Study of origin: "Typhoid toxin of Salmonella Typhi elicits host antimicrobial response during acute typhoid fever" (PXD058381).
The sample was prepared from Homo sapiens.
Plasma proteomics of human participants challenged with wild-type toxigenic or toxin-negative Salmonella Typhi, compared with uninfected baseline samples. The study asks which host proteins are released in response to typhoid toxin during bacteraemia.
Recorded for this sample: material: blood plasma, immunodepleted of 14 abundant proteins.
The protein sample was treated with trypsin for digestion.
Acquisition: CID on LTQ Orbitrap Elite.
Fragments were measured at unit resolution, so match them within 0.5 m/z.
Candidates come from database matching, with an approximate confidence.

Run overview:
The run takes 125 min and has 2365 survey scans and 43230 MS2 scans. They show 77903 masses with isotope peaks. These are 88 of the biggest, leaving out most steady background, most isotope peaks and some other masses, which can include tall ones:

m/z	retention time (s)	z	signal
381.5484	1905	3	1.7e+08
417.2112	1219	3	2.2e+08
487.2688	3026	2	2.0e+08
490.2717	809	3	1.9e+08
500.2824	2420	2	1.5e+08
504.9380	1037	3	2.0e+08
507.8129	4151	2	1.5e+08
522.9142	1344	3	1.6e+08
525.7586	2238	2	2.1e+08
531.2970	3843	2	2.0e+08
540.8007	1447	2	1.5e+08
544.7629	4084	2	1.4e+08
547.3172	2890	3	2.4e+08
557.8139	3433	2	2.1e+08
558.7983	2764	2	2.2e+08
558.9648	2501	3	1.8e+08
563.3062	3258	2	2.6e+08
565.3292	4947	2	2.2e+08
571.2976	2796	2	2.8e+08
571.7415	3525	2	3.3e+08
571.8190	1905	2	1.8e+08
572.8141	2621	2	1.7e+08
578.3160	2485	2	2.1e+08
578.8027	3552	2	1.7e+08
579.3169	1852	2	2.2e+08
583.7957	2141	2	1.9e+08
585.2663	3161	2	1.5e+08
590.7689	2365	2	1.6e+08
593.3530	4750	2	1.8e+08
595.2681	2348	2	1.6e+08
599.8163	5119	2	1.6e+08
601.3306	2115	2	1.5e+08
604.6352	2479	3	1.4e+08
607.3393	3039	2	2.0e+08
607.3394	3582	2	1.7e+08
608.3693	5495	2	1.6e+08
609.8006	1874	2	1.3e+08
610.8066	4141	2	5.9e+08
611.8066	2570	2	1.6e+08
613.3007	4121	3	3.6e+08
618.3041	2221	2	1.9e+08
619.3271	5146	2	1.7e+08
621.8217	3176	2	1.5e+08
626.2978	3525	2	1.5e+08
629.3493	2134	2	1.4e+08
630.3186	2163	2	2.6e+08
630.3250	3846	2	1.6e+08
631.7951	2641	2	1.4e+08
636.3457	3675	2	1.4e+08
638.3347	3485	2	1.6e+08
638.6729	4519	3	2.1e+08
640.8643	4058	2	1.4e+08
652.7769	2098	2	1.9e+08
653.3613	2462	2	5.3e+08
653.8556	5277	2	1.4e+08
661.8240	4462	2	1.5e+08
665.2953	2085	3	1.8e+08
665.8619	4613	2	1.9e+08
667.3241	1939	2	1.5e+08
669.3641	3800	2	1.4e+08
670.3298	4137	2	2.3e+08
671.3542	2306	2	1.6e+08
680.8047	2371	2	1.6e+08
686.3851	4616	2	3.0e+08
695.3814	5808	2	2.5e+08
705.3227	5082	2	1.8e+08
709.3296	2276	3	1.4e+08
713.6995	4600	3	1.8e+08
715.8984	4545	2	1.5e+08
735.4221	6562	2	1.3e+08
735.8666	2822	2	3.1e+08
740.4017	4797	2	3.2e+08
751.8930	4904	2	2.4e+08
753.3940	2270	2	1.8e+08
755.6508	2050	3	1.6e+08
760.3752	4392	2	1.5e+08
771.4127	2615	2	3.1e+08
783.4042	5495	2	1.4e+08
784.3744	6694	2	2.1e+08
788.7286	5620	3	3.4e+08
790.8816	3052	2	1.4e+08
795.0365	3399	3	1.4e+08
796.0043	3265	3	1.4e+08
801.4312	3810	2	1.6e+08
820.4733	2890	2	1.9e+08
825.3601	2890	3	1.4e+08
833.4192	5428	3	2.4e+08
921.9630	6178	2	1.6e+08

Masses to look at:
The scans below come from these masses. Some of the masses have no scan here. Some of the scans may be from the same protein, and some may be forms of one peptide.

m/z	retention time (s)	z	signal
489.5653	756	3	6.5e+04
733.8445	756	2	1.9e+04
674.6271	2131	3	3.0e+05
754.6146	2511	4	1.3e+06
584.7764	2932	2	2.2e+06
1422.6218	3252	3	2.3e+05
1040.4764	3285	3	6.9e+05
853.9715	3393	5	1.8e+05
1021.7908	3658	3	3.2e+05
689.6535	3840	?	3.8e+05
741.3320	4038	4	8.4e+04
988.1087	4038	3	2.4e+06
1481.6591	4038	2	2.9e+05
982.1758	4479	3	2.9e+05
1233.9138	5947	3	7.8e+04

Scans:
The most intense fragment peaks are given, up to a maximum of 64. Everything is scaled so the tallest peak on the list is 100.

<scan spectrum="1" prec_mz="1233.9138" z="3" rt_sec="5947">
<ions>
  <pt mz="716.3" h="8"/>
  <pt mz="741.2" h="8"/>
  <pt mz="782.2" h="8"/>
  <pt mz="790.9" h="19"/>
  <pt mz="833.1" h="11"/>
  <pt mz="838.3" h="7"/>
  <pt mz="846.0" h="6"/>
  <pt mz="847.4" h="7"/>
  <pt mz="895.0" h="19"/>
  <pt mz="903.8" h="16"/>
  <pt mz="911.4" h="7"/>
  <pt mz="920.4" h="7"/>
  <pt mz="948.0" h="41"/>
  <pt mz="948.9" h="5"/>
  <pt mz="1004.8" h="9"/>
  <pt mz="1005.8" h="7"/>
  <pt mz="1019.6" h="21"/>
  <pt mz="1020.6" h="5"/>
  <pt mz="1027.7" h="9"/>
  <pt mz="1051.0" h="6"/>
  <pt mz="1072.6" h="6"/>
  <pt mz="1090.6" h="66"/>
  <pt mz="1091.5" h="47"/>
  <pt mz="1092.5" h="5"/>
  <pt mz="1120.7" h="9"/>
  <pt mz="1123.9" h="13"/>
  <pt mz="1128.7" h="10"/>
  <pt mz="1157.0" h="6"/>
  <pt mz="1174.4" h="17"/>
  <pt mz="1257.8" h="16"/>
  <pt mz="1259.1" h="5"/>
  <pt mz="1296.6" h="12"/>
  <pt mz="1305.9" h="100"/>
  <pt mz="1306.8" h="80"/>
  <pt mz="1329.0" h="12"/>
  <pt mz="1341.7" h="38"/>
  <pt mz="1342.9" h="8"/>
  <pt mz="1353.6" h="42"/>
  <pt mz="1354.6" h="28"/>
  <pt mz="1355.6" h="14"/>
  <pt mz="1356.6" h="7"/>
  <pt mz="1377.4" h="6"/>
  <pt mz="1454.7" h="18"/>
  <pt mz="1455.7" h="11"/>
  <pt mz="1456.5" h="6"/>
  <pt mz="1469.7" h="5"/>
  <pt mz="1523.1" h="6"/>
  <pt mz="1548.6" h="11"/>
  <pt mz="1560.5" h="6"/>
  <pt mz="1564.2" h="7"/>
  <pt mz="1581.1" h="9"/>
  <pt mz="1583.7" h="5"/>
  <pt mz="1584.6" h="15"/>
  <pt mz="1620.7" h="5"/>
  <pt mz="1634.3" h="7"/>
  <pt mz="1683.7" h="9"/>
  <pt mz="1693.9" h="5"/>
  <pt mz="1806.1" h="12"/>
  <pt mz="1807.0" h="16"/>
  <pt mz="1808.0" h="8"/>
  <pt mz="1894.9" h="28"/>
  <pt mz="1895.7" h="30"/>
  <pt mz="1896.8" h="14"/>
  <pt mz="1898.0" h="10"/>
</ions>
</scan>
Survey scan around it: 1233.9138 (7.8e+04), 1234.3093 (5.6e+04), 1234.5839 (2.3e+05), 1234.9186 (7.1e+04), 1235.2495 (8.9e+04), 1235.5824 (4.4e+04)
Annotated peaks:
* 716.3 = b7-H2O
* 903.8 = b18 2+
* 911.4 = y8
* 920.4 = b9
* 948.0 = y17 2+
* 1004.8 = y18 2+
* 1019.6 = b10
* 1020.6 = b10 13C
* 1072.6 = b11-H2O
* 1090.6 = b11
* 1091.5 = b11 13C
* 1123.9 = b22 2+
* 1174.4 = b23 2+
* 1305.9 = y24 2+
* 1353.6 = y12
* 1354.6 = y12 13C
* 1454.7 = y13
* 1455.7 = y13 13C
* 1583.7 = y14
* 1634.3 = y31 2+
* 1806.1 = b18
* 1807.0 = b18 13C
* 1894.9 = y17
* 1895.7 = y17 13C
Candidate sequences:
1) KC[Carbamidomethyl]SGTEASVVAPPPVVLLPDVETPSEEDC[Carbamidomethyl]MFGN[Ammonia-loss]GK 0.35
2) something else 0.65

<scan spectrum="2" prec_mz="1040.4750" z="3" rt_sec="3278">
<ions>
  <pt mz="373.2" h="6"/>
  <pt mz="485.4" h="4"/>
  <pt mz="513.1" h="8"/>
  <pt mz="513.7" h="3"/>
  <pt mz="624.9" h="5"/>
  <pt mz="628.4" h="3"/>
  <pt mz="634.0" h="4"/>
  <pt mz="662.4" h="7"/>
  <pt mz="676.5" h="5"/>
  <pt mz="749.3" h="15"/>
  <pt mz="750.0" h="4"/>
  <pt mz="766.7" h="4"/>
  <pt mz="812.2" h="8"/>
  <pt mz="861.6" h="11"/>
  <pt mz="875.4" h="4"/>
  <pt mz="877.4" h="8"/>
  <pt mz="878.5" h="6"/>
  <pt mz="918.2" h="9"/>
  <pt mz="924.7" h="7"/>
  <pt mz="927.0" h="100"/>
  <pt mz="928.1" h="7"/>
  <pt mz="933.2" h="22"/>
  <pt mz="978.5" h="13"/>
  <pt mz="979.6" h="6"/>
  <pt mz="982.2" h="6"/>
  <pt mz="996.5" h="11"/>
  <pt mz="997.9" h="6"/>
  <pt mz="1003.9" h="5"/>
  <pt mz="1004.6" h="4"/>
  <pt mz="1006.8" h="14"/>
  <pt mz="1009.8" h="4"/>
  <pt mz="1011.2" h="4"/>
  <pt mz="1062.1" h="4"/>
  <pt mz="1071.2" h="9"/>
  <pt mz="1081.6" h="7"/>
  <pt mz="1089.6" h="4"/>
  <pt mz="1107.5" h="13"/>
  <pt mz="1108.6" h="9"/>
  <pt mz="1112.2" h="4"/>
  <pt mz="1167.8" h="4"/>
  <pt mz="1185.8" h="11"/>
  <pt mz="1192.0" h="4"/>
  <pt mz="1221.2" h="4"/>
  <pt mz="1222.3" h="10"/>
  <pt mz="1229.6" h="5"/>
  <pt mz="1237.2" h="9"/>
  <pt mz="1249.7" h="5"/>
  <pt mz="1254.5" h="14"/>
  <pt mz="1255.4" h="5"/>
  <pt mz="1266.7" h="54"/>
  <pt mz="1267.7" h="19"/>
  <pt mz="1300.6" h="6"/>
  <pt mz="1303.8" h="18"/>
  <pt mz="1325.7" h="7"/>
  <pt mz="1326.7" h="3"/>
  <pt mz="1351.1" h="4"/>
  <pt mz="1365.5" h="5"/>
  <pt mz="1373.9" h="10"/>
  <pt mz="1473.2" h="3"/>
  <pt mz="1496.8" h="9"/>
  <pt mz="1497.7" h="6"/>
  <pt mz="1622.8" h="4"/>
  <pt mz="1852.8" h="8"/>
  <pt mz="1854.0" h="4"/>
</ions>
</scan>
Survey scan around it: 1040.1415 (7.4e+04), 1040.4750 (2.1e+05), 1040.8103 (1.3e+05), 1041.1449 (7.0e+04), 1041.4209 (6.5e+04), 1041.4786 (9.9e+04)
Annotated peaks:
* 373.2 = y3
* 513.1 = b9 2+
* 634.0 = b12 2+
* 662.4 = y5
* 676.5 = b6
* 749.3 = y6
* 812.2 = b15 2+
* 861.6 = b8
* 877.4 = y7
* 918.2 = y16-H2O 2+ or y16-NH3 2+
* 927.0 = y16 2+
* 933.2 = b18 2+
* 978.5 = y8
* 979.6 = y8 13C
* 996.5 = a9
* 1006.8 = b19 2+
* 1062.1 = b20-H2O 2+
* 1071.2 = b20 2+
* 1081.6 = b10
* 1089.6 = y9-H2O
* 1107.5 = y9
* 1108.6 = y9 13C
* 1185.8 = b22 2+
* 1222.3 = y22 2+
* 1249.7 = b12-NH3
* 1254.5 = y10
* 1255.4 = y10 13C
* 1266.7 = b12
* 1267.7 = b12 13C
* 1303.8 = y23 2+
* 1325.7 = y11
* 1326.7 = y11 13C
* 1373.9 = b25 2+
* 1496.8 = y13
* 1497.7 = y13 13C
* 1622.8 = b15
* 1852.8 = y16
* 1854.0 = y16 13C
Candidate sequences:
1) RSVAVYGQYGGQPC[Carbamidomethyl]VGNAFETQSC[Carbamidomethyl]EPTR via the M+1 peak 0.85
2) something else 0.15

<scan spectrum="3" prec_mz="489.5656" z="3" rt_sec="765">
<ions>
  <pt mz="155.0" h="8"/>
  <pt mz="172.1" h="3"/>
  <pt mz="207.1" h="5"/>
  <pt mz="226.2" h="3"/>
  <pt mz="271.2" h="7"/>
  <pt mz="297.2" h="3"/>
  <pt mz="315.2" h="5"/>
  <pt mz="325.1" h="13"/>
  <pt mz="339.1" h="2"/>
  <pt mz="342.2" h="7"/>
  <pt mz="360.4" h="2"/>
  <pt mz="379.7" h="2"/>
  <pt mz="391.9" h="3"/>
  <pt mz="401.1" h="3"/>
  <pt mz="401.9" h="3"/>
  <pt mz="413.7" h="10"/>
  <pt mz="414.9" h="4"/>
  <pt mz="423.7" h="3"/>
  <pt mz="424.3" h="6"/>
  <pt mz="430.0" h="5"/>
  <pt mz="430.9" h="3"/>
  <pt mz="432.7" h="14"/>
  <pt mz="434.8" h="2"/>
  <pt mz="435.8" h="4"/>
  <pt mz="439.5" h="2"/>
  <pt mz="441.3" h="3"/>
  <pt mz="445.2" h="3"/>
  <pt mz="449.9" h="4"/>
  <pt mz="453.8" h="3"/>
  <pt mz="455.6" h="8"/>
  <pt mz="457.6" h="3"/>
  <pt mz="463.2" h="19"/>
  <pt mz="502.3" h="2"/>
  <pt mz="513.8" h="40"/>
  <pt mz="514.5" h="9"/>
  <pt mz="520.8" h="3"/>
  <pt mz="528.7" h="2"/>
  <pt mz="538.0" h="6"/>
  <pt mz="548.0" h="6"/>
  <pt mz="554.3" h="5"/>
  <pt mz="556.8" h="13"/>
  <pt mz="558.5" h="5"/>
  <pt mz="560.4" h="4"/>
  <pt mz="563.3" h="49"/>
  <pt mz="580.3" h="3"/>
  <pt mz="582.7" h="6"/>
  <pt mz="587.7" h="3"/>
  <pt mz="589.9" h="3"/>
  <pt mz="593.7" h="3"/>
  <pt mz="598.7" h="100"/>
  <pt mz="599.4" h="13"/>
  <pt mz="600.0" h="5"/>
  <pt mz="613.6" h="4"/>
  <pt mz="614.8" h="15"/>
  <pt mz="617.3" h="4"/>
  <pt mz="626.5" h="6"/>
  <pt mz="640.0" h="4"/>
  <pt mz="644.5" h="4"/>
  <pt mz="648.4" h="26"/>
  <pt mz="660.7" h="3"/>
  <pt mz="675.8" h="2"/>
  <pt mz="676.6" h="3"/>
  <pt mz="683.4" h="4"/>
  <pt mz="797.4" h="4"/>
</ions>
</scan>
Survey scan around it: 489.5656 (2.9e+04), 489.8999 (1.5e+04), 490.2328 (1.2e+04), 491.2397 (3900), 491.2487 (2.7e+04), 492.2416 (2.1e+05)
Annotated peaks:
* 155.0 = b2-NH3
* 172.1 = b2
* 271.2 = b3
* 325.1 = b4-NH3
* 342.2 = b4
* 413.7 = y7 2+
* 432.7 = y12 3+
* 441.3 = b5
* 463.2 = y8 2+
* 513.8 = y9 2+
* 563.3 = y10 2+
* 598.7 = y11 2+
* 648.4 = y12 2+
Candidate sequences:
1) GNVAVTVSGHTC[Carbamidomethyl]QH 0.90

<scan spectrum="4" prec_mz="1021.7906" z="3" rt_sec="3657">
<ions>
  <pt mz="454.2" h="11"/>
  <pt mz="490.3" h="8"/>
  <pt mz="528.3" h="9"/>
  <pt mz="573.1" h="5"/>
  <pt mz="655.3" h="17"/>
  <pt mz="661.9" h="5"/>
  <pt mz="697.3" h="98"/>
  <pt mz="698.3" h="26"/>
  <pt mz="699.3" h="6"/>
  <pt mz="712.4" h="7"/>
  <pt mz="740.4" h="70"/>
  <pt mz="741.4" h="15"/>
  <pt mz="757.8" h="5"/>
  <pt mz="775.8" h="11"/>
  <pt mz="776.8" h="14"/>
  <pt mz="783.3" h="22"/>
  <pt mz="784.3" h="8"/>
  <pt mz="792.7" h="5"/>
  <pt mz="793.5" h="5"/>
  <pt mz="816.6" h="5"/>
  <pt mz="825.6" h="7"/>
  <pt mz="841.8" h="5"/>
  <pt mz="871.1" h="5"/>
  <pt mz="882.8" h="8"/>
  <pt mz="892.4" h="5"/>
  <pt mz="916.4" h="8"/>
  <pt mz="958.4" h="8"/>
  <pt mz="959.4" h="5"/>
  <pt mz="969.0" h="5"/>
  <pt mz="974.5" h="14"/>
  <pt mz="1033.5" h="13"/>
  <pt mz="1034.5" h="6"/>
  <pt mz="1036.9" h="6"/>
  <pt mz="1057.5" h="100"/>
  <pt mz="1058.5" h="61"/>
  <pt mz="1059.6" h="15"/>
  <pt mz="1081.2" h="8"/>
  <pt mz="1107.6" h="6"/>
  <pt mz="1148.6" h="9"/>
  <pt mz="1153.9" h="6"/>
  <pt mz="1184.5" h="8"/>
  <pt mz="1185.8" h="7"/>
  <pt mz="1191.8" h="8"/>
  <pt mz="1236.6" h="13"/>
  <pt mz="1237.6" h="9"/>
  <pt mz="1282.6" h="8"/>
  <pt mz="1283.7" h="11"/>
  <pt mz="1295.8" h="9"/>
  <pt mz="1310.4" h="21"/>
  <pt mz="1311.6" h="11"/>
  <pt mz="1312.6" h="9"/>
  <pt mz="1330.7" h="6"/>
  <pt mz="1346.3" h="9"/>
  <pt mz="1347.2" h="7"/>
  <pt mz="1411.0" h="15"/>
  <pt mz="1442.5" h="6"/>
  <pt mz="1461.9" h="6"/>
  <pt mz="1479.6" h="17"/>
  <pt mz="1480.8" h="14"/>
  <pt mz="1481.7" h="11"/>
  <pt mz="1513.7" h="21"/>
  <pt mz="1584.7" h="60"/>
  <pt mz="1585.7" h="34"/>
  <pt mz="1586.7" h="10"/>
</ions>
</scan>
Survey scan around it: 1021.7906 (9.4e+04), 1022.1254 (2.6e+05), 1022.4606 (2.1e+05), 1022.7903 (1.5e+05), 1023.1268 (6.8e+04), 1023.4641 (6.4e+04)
Annotated peaks:
* 454.2 = y4-H2O
* 697.3 = y6
* 698.3 = y6 13C
* 740.4 = y13 2+
* 775.8 = y14 2+
* 792.7 = b13 2+
* 825.6 = y7
* 958.4 = b7 or b16 2+
* 1033.5 = y9
* 1034.5 = y9 13C
* 1057.5 = b8
* 1058.5 = b8 13C
* 1148.6 = y10
* 1184.5 = b20 2+
* 1282.6 = b10
* 1346.3 = b23 2+
* 1442.5 = b11
* 1479.6 = y13
* 1480.8 = y13 13C
* 1513.7 = b12
* 1584.7 = b13
* 1585.7 = b13 13C
Candidate sequences:
1) KLYDYC[Carbamidomethyl]DVPQC[Carbamidomethyl]AAPSFDC[Trioxidation]GKPQVEPK 0.90

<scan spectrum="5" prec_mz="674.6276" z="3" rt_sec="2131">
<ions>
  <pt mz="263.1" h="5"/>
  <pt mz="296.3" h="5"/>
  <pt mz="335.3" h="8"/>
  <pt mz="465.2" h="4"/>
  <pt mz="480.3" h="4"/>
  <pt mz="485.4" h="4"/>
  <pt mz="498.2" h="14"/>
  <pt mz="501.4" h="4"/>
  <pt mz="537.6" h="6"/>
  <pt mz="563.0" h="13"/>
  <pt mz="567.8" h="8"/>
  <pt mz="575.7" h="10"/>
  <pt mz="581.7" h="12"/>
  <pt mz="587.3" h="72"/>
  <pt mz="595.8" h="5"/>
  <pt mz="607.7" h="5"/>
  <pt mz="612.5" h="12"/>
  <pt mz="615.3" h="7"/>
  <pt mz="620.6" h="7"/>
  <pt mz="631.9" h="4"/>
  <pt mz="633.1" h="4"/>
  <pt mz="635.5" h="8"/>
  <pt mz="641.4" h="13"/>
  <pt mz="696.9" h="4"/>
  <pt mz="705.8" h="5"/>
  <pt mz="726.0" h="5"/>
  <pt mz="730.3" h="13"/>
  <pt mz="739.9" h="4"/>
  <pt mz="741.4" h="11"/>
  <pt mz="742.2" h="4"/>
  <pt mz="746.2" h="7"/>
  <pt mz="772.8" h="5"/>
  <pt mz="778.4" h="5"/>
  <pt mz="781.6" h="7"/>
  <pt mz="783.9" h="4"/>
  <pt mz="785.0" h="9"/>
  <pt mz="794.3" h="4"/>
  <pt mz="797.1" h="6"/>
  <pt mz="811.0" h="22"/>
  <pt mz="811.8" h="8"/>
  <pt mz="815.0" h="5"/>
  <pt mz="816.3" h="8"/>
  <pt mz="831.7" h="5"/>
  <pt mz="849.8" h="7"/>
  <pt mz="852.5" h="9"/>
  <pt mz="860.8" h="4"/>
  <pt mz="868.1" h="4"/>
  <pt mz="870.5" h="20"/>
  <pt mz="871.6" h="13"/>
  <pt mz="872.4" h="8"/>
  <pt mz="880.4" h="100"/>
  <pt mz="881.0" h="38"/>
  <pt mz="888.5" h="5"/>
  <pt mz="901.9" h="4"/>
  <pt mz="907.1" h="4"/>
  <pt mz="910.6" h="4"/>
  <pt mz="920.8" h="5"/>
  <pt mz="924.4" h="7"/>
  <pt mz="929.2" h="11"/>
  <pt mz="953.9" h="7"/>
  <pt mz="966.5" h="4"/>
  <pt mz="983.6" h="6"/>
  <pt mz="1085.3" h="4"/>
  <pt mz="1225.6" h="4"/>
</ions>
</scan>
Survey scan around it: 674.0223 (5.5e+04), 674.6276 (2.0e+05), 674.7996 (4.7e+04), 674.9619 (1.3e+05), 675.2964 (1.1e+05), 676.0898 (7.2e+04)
Annotated peaks:
* 263.1 = b2
* 335.3 = y2
* 480.3 = y3-H2O
* 498.2 = y3
* 581.7 = y15-H2O 3+ or y15-NH3 3+
* 587.3 = y15 3+
* 612.5 = y4
* 641.4 = b12 2+ or a6
* 741.4 = y5
* 742.2 = y5 13C
* 746.2 = y12 2+
* 852.5 = y6-H2O
* 870.5 = y6
* 871.6 = y6 13C
* 880.4 = y15 2+
* 966.5 = y7-NH3
* 983.6 = y7
Candidate sequences:
1) [Formyl]-FSPATHPSEGLEENYC[Carbamidomethyl]R 0.80
2) FS[Formyl]PATHPSEGLEENYC[Carbamidomethyl]R 0.05

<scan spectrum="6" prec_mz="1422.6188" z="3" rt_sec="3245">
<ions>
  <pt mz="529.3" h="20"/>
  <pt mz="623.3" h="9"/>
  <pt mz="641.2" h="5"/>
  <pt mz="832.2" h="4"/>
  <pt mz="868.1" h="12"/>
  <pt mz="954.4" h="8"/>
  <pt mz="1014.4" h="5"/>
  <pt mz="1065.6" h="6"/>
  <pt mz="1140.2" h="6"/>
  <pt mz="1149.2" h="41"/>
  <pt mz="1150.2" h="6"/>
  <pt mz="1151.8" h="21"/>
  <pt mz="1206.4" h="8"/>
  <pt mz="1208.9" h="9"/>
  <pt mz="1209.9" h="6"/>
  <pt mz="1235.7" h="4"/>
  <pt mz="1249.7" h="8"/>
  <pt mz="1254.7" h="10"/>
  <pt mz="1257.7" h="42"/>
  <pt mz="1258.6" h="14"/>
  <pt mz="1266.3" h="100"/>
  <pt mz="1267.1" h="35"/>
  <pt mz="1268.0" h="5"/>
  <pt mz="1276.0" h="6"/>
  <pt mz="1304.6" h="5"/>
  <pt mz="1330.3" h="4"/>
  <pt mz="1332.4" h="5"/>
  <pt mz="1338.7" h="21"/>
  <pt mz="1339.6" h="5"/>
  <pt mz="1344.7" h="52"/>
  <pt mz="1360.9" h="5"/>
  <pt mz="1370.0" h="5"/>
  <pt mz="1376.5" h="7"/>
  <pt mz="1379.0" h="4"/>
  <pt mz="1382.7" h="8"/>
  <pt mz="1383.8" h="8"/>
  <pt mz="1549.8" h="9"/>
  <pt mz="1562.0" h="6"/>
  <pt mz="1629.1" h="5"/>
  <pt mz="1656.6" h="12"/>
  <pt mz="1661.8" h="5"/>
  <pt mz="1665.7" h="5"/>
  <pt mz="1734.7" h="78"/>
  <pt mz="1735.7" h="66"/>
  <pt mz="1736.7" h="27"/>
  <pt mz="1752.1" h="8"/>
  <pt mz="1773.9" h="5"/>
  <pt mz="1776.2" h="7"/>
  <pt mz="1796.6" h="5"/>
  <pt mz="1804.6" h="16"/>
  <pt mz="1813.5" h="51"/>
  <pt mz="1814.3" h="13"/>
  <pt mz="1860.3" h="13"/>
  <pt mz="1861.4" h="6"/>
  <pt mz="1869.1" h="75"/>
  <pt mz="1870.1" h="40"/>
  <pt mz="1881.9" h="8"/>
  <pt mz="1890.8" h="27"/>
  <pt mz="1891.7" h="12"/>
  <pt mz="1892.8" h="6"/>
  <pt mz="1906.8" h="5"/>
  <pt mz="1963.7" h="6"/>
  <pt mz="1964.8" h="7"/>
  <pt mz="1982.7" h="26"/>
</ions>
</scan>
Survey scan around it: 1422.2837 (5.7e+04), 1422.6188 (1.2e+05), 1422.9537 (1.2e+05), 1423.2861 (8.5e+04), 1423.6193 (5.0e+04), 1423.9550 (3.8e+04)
Annotated peaks:
* 529.3 = y4
* 623.3 = b6-H2O
* 641.2 = b6
* 868.1 = y14 2+
* 954.4 = b9
* 1151.8 = b20 2+
* 1208.9 = b21 2+
* 1235.7 = b12-H2O
* 1257.7 = b22-H2O 2+
* 1266.3 = b22 2+
* 1338.7 = y10-NH3 or y34-H2O 3+
* 1344.7 = y34 3+
* 1379.0 = b24 2+
* 1382.7 = b13
* 1383.8 = b13 13C
* 1629.1 = b28 2+
* 1656.6 = y27 2+
* 1734.7 = y14
* 1735.7 = y14 13C
* 1804.6 = y30-H2O 2+ or y30-NH3 2+
* 1813.5 = y30 2+
* 1860.3 = b32-H2O 2+
* 1869.1 = b32 2+
* 1881.9 = y31 2+
* 1963.7 = y16
* 1964.8 = y16 13C
* 1982.7 = b34 2+
Candidate sequences:
1) FSPATHPSEGLEEN[Deamidated]YC[Carbamidomethyl]RNPDNDPQGPWC[Carbamidomethyl]YTTDPEKR 0.25
2) FSPATHPSEGLEENYC[Carbamidomethyl]RN[Deamidated]PDNDPQGPWC[Carbamidomethyl]YTTDPEKR 0.25
3) FSPATHPSEGLEENYC[Carbamidomethyl]RNPDN[Deamidated]DPQGPWC[Carbamidomethyl]YTTDPEKR 0.20
4) FSPATHPSEGLEENYC[Carbamidomethyl]RNPDNDPQ[Deamidated]GPWC[Carbamidomethyl]YTTDPEKR 0.10
5) something else 0.20

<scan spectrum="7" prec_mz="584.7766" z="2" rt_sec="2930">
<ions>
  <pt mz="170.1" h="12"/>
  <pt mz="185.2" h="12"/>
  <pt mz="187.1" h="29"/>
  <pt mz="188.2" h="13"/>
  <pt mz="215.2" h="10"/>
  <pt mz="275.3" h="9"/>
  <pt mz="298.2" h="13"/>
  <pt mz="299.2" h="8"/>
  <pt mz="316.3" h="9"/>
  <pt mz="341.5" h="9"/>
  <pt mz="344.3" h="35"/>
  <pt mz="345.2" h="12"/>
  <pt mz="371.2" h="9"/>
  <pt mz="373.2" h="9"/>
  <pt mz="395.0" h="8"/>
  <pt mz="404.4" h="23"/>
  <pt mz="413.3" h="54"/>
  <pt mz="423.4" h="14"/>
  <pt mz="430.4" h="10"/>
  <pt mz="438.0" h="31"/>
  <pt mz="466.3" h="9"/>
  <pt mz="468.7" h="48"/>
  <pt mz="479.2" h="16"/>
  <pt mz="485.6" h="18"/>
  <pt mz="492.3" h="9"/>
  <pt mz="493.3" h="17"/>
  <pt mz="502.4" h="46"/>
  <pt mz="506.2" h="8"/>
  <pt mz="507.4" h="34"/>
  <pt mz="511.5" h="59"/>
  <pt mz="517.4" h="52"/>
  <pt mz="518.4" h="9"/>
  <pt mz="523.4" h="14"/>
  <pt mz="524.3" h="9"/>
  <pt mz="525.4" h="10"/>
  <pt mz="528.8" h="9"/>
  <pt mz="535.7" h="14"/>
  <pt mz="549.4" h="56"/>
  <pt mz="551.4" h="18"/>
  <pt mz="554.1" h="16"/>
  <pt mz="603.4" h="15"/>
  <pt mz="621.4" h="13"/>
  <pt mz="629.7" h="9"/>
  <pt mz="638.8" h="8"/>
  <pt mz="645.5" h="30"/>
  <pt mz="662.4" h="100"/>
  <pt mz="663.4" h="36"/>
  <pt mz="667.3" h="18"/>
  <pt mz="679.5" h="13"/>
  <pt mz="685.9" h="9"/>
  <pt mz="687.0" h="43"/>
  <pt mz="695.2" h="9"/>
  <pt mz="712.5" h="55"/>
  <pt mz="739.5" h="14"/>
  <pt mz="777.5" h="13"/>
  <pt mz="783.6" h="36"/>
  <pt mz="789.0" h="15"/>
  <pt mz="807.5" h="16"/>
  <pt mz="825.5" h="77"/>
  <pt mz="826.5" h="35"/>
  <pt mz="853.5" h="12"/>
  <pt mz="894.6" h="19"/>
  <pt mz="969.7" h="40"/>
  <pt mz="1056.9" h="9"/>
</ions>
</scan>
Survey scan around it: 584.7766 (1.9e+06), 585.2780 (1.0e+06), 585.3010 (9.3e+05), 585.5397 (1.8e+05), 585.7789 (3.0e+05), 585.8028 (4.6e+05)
Annotated peaks:
* 187.1 = a1
* 215.2 = b1
* 275.3 = y2
* 344.3 = b2
* 413.3 = y6 2+
* 479.2 = a3
* 502.4 = y4
* 507.4 = b3
* 662.4 = y5
* 663.4 = y5 13C
* 667.3 = b4
* 825.5 = y6
* 826.5 = y6 13C
* 894.6 = b6
Candidate sequences:
1) [Formyl]-WEYC[Carbamidomethyl]NLKK 0.85
2) something else 0.15

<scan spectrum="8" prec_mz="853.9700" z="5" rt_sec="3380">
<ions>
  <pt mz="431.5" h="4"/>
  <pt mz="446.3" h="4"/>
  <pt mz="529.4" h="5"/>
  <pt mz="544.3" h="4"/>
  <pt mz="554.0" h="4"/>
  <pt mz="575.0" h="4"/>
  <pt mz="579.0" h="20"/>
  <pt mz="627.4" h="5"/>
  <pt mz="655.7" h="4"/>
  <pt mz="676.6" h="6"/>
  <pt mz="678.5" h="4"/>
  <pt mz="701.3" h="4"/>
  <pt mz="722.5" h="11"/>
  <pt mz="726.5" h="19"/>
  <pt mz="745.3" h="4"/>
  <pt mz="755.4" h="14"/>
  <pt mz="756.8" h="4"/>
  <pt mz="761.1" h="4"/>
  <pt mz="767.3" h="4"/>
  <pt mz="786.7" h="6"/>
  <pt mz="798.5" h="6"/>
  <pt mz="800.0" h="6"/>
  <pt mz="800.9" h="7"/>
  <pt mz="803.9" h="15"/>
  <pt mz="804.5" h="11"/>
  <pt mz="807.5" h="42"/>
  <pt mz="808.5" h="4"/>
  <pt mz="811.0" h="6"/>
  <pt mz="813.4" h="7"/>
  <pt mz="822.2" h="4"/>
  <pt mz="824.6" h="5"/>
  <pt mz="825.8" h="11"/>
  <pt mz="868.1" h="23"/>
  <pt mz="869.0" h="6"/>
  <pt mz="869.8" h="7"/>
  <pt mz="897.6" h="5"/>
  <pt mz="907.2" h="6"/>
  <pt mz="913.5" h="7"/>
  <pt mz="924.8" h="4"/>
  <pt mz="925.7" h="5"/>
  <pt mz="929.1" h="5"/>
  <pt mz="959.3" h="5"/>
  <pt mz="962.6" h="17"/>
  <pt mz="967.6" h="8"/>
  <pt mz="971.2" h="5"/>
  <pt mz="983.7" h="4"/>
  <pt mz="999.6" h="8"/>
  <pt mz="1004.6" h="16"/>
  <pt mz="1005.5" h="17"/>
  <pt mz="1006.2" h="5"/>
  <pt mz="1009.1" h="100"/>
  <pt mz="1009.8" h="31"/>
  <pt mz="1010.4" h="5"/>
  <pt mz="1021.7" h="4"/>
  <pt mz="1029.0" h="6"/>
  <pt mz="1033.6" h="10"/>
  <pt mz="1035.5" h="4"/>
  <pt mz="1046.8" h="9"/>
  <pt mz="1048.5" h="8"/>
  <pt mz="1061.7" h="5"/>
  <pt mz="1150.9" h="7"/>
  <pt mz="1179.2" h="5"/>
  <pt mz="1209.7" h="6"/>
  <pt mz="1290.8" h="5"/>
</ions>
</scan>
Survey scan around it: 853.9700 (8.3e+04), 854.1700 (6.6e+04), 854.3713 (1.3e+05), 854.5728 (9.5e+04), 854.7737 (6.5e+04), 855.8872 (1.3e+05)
Annotated peaks:
* 755.4 = y12 2+
* 807.5 = b8-H2O
* 808.5 = b8-H2O 13C
* 825.8 = b8
* 868.1 = y14 2+
* 1005.5 = y24 3+
* 1009.8 = y8
* 1048.5 = y25 3+
Candidate sequences:
1) FSPATHPSEGLEENYC[Carbamidomethyl]RNPDN[Deamidated]DPQGPWC[Carbamidomethyl]YTTDPEKR 0.25
2) FSPATHPSEGLEEN[Deamidated]YC[Carbamidomethyl]RNPDNDPQGPWC[Carbamidomethyl]YTTDPEKR 0.20
3) FSPATHPSEGLEENYC[Carbamidomethyl]RN[Deamidated]PDNDPQGPWC[Carbamidomethyl]YTTDPEKR 0.20
4) FSPATHPSEGLEENYC[Carbamidomethyl]RNPDNDPQ[Deamidated]GPWC[Carbamidomethyl]YTTDPEKR 0.15
5) something else 0.20

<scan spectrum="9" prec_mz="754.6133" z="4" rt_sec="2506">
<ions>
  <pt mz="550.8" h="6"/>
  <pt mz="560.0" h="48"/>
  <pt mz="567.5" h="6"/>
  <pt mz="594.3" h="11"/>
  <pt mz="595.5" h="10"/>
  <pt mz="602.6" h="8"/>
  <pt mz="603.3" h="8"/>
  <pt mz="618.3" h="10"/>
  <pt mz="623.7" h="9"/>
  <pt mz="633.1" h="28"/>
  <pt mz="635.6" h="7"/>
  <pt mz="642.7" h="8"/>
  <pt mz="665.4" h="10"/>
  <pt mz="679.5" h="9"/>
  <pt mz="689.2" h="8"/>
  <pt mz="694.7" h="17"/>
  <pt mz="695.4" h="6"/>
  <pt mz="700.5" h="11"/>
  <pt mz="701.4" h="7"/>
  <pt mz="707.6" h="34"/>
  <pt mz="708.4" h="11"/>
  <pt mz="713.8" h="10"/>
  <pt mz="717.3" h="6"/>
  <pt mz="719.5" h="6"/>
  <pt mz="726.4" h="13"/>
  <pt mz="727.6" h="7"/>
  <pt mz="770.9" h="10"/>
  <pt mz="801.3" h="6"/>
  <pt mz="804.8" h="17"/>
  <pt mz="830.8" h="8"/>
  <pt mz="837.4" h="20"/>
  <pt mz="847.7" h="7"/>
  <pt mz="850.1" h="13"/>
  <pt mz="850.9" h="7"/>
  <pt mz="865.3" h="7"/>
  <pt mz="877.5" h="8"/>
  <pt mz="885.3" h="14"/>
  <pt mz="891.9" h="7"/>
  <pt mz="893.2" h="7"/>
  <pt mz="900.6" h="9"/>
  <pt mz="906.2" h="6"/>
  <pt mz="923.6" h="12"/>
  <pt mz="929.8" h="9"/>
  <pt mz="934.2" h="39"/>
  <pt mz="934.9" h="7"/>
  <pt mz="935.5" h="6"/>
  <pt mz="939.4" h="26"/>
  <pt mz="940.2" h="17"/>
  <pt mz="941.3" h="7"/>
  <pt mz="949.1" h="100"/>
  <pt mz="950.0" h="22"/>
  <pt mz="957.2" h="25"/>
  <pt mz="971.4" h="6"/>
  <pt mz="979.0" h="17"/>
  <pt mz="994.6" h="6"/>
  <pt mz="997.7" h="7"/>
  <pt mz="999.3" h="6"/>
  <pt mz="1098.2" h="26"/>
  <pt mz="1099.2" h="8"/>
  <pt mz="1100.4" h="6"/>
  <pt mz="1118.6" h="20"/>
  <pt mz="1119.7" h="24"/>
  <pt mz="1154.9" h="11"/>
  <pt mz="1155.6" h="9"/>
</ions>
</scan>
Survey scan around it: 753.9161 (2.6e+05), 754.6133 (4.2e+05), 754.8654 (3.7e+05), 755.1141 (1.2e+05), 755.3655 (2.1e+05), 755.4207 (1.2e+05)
Annotated peaks:
* 560.0 = y11 2+
* 594.3 = y5
* 707.6 = y6
* 708.4 = y6 13C
* 877.5 = y8
* 939.4 = b8
* 949.1 = b16 2+
* 1098.2 = b20 2+
* 1118.6 = y11
Candidate sequences:
1) VVVC[Carbamidomethyl]QEHSC[Carbamidomethyl]KPGQVC[Carbamidomethyl]QPSGGILSC[Carbamidomethyl]VTK via the M+1 peak 0.90

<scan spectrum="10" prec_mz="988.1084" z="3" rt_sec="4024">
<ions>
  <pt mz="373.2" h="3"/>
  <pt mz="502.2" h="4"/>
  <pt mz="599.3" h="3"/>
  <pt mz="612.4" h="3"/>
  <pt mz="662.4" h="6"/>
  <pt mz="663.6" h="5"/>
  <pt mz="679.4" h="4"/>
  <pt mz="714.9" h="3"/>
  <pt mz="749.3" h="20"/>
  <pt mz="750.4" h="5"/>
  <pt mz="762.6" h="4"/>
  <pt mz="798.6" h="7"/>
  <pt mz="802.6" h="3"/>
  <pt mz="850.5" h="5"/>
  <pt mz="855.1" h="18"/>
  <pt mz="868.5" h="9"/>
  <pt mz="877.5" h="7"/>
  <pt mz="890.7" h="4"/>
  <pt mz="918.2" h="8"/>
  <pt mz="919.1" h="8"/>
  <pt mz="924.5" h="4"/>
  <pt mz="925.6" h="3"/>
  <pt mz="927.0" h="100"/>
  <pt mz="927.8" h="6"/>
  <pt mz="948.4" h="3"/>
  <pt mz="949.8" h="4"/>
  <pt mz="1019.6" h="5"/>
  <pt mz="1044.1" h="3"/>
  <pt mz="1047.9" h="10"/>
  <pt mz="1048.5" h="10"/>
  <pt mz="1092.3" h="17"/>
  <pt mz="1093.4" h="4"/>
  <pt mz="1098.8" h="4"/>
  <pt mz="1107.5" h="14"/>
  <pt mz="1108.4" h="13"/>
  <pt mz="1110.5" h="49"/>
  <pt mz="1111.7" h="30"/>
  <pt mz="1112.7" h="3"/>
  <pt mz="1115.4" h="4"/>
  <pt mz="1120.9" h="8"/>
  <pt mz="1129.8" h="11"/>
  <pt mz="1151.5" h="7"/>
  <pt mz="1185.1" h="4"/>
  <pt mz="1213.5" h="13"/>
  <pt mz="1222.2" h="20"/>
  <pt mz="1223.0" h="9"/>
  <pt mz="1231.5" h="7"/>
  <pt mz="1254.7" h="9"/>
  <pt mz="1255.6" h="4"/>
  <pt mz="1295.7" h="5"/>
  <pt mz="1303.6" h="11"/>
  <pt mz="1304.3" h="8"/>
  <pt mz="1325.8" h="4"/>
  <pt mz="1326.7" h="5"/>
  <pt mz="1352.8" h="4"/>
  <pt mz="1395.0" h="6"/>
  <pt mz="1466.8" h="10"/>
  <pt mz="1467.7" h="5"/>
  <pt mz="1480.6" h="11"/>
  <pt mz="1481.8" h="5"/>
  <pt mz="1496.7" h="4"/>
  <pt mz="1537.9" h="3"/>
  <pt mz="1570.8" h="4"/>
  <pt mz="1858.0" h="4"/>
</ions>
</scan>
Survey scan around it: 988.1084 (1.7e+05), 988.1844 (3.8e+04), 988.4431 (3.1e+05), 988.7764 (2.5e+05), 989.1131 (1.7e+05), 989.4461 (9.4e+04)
Annotated peaks:
* 373.2 = y3
* 662.4 = y5
* 749.3 = y6
* 750.4 = y6 13C
* 762.6 = b15 2+
* 798.6 = y14 2+
* 850.5 = b8-H2O
* 855.1 = b17 2+
* 868.5 = b8
* 877.5 = y7
* 927.0 = y16 2+
* 1019.6 = y18 2+
* 1047.9 = y19 2+
* 1107.5 = y9
* 1110.5 = b11
* 1111.7 = b11 13C
* 1129.8 = y20 2+
* 1213.5 = y22-NH3 2+ or y22-H2O 2+
* 1222.2 = y22 2+ or b23-H2O 2+
* 1254.7 = y10
* 1255.6 = y10 13C
* 1295.7 = b24 2+
* 1303.6 = y23 2+
* 1325.8 = y11
* 1466.8 = b14
* 1467.7 = b14 13C
* 1496.7 = y13
Candidate sequences:
1) SVAVYGQYGGQPC[Carbamidomethyl]VGNAFETQSC[Carbamidomethyl]EPTR 0.99

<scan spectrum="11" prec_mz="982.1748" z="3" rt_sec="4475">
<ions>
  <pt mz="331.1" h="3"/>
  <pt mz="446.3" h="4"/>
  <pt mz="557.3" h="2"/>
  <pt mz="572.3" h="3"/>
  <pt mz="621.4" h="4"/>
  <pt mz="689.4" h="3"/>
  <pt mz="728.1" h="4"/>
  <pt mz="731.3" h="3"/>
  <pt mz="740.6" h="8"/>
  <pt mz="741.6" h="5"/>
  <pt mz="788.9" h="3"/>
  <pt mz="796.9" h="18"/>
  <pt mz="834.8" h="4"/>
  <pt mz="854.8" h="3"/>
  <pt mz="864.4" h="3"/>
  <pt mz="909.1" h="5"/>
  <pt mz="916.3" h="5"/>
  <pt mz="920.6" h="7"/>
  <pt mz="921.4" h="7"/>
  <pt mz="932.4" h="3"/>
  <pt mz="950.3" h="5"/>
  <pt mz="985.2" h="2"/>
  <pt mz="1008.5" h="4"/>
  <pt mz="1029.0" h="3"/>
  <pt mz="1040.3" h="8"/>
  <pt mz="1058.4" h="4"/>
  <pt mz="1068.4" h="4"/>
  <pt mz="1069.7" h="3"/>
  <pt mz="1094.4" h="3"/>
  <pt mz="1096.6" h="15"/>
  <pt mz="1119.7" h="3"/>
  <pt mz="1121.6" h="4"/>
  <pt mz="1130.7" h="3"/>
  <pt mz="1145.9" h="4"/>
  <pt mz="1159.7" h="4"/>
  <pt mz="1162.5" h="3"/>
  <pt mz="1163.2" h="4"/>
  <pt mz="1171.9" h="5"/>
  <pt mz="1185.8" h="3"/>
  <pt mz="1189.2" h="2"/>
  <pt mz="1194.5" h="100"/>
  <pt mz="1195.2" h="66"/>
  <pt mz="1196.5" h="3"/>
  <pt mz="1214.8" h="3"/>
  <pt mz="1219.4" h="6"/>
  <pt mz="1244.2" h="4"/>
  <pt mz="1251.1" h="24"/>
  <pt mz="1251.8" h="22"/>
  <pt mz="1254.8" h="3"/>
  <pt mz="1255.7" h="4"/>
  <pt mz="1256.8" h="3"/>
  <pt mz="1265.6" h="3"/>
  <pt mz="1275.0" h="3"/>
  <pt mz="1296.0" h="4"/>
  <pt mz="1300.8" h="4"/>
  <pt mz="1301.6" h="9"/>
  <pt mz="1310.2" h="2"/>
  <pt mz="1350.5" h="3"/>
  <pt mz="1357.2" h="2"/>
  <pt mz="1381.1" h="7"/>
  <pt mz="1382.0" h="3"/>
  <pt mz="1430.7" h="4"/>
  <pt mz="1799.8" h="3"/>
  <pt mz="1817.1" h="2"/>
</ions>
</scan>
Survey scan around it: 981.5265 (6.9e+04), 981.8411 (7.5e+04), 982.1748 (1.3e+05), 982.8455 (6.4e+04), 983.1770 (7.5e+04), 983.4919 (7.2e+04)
Annotated peaks:
* 557.3 = b5
* 796.9 = y21 3+
* 909.1 = y16 2+
* 1040.3 = y18 2+
* 1068.4 = y9
* 1096.6 = y19 2+
* 1194.5 = y21 2+
* 1196.5 = y10
* 1251.1 = y22 2+
* 1300.8 = y23 2+
* 1430.7 = y12
* 1817.1 = y16
Candidate sequences:
1) IAC[Carbamidomethyl]VLPVLM[Oxidation]DGIQ[Deamidated]SHPQKPFYTVGEK 0.85
2) IAC[Carbamidomethyl]VLPVLM[Oxidation]DGIQSHPQ[Deamidated]KPFYTVGEK 0.05

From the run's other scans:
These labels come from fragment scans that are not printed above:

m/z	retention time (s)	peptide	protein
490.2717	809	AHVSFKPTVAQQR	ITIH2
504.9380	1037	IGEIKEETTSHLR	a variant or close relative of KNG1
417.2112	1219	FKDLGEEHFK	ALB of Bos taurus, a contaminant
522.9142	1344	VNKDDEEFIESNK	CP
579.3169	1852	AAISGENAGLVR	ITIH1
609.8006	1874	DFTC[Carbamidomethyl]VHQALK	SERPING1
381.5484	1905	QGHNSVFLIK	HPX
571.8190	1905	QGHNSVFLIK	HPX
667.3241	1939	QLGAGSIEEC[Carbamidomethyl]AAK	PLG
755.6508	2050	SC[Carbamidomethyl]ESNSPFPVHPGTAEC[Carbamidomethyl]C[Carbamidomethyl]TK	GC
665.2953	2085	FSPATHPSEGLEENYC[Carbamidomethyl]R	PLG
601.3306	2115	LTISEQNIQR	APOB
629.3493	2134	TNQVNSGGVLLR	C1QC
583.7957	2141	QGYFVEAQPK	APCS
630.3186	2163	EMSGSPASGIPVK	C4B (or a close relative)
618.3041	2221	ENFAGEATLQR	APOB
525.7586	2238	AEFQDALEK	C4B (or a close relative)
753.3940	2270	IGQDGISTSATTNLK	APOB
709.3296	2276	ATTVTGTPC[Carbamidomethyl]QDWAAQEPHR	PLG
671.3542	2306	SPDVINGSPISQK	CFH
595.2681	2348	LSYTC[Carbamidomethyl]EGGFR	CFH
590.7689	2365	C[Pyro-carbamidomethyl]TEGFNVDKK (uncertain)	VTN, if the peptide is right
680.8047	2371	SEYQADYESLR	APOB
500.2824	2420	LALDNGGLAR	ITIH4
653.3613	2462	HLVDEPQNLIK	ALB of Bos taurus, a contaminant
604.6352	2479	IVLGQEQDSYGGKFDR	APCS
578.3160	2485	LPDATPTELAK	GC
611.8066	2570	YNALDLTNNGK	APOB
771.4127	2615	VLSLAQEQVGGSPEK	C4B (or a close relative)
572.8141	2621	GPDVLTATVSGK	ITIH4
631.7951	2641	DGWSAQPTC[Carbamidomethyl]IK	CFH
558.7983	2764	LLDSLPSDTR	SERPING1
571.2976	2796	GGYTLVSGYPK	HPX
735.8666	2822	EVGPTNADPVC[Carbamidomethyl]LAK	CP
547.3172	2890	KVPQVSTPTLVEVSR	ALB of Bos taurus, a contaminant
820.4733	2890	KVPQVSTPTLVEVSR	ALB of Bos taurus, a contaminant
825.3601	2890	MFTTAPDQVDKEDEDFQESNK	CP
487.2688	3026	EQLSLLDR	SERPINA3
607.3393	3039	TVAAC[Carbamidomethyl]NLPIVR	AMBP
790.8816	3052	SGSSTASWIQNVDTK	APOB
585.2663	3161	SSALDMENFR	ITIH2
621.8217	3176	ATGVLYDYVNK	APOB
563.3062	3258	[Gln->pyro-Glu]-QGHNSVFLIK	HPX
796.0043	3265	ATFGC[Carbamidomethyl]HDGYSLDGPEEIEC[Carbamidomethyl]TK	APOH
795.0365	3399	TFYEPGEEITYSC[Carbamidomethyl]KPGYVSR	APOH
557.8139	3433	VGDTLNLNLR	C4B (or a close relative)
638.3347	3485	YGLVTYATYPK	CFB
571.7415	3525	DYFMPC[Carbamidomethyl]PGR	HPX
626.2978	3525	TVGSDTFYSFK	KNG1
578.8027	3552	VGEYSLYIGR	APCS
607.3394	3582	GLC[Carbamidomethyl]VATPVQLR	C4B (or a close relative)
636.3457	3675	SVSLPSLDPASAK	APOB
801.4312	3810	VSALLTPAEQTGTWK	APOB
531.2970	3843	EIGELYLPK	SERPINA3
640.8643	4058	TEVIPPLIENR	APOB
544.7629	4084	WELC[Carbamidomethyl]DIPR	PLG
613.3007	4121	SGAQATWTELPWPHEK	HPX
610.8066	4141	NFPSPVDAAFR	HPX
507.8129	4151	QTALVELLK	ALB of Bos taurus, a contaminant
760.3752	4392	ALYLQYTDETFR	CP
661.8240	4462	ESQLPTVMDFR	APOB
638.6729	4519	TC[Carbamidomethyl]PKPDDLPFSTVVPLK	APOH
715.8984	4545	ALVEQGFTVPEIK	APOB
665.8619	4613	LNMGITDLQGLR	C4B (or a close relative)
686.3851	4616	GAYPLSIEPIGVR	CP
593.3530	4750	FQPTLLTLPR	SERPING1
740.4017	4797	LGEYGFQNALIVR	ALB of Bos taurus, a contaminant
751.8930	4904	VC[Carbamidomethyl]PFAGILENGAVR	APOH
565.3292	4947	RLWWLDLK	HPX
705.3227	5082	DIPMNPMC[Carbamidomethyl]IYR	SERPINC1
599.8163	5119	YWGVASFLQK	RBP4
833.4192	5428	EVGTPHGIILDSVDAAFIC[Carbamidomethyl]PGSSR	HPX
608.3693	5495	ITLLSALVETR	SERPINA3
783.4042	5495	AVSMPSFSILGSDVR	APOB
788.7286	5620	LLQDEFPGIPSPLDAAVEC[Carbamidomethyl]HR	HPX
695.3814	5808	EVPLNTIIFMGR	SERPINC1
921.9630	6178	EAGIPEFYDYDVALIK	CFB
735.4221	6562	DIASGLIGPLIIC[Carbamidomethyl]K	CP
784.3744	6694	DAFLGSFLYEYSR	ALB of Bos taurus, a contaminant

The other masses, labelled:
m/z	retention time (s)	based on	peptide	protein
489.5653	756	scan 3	GNVAVTVSGHTC[Carbamidomethyl]QH	PLG
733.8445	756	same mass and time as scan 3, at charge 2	GNVAVTVSGHTC[Carbamidomethyl]QH	PLG
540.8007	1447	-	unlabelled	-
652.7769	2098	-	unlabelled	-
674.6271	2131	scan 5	[Formyl]-FSPATHPSEGLEENYC[Carbamidomethyl]R (site uncertain)	PLG
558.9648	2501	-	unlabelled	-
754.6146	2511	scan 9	VVVC[Carbamidomethyl]QEHSC[Carbamidomethyl]KPGQVC[Carbamidomethyl]QPSGGILSC[Carbamidomethyl]VTK via the M+1 peak	FCGBP
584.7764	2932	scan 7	[Formyl]-WEYC[Carbamidomethyl]NLKK	PLG
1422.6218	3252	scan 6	FSPATHPSEGLEEN[Deamidated]YC[Carbamidomethyl]RNPDNDPQGPWC[Carbamidomethyl]YTTDPEKR (only a guess)	PLG, if the peptide is right
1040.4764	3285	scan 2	RSVAVYGQYGGQPC[Carbamidomethyl]VGNAFETQSC[Carbamidomethyl]EPTR via the M+1 peak	C7
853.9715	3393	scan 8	FSPATHPSEGLEENYC[Carbamidomethyl]RNPDN[Deamidated]DPQGPWC[Carbamidomethyl]YTTDPEKR (only a guess)	PLG, if the peptide is right
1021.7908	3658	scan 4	KLYDYC[Carbamidomethyl]DVPQC[Carbamidomethyl]AAPSFDC[Trioxidation]GKPQVEPK	PLG
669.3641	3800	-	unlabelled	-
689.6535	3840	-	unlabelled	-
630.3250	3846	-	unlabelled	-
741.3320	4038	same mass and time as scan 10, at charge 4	SVAVYGQYGGQPC[Carbamidomethyl]VGNAFETQSC[Carbamidomethyl]EPTR	C7
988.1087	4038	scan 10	SVAVYGQYGGQPC[Carbamidomethyl]VGNAFETQSC[Carbamidomethyl]EPTR	C7
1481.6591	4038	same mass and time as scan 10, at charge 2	SVAVYGQYGGQPC[Carbamidomethyl]VGNAFETQSC[Carbamidomethyl]EPTR	C7
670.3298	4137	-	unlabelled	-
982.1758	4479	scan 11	IAC[Carbamidomethyl]VLPVLM[Oxidation]DGIQ[Deamidated]SHPQKPFYTVGEK (site uncertain)	C7
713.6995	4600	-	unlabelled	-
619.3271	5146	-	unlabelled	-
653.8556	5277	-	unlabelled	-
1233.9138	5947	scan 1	KC[Carbamidomethyl]SGTEASVVAPPPVVLLPDVETPSEEDC[Carbamidomethyl]MFGN[Ammonia-loss]GK (only a guess)	PLG, if the peptide is right

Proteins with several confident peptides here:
- Scans 2, 10 and 11: 3 peptides of Complement component C7 (C7, P10643). These scans cover residues 50-77 and 629-654 of its 843 residues.
- Scans 3, 4, 5 and 7: 4 peptides of Plasminogen (PLG, P00747). These scans cover residues 137-153, 285-298, 446-453 and 550-575 of its 810 residues. Scans 1, 6 and 8 may belong here too.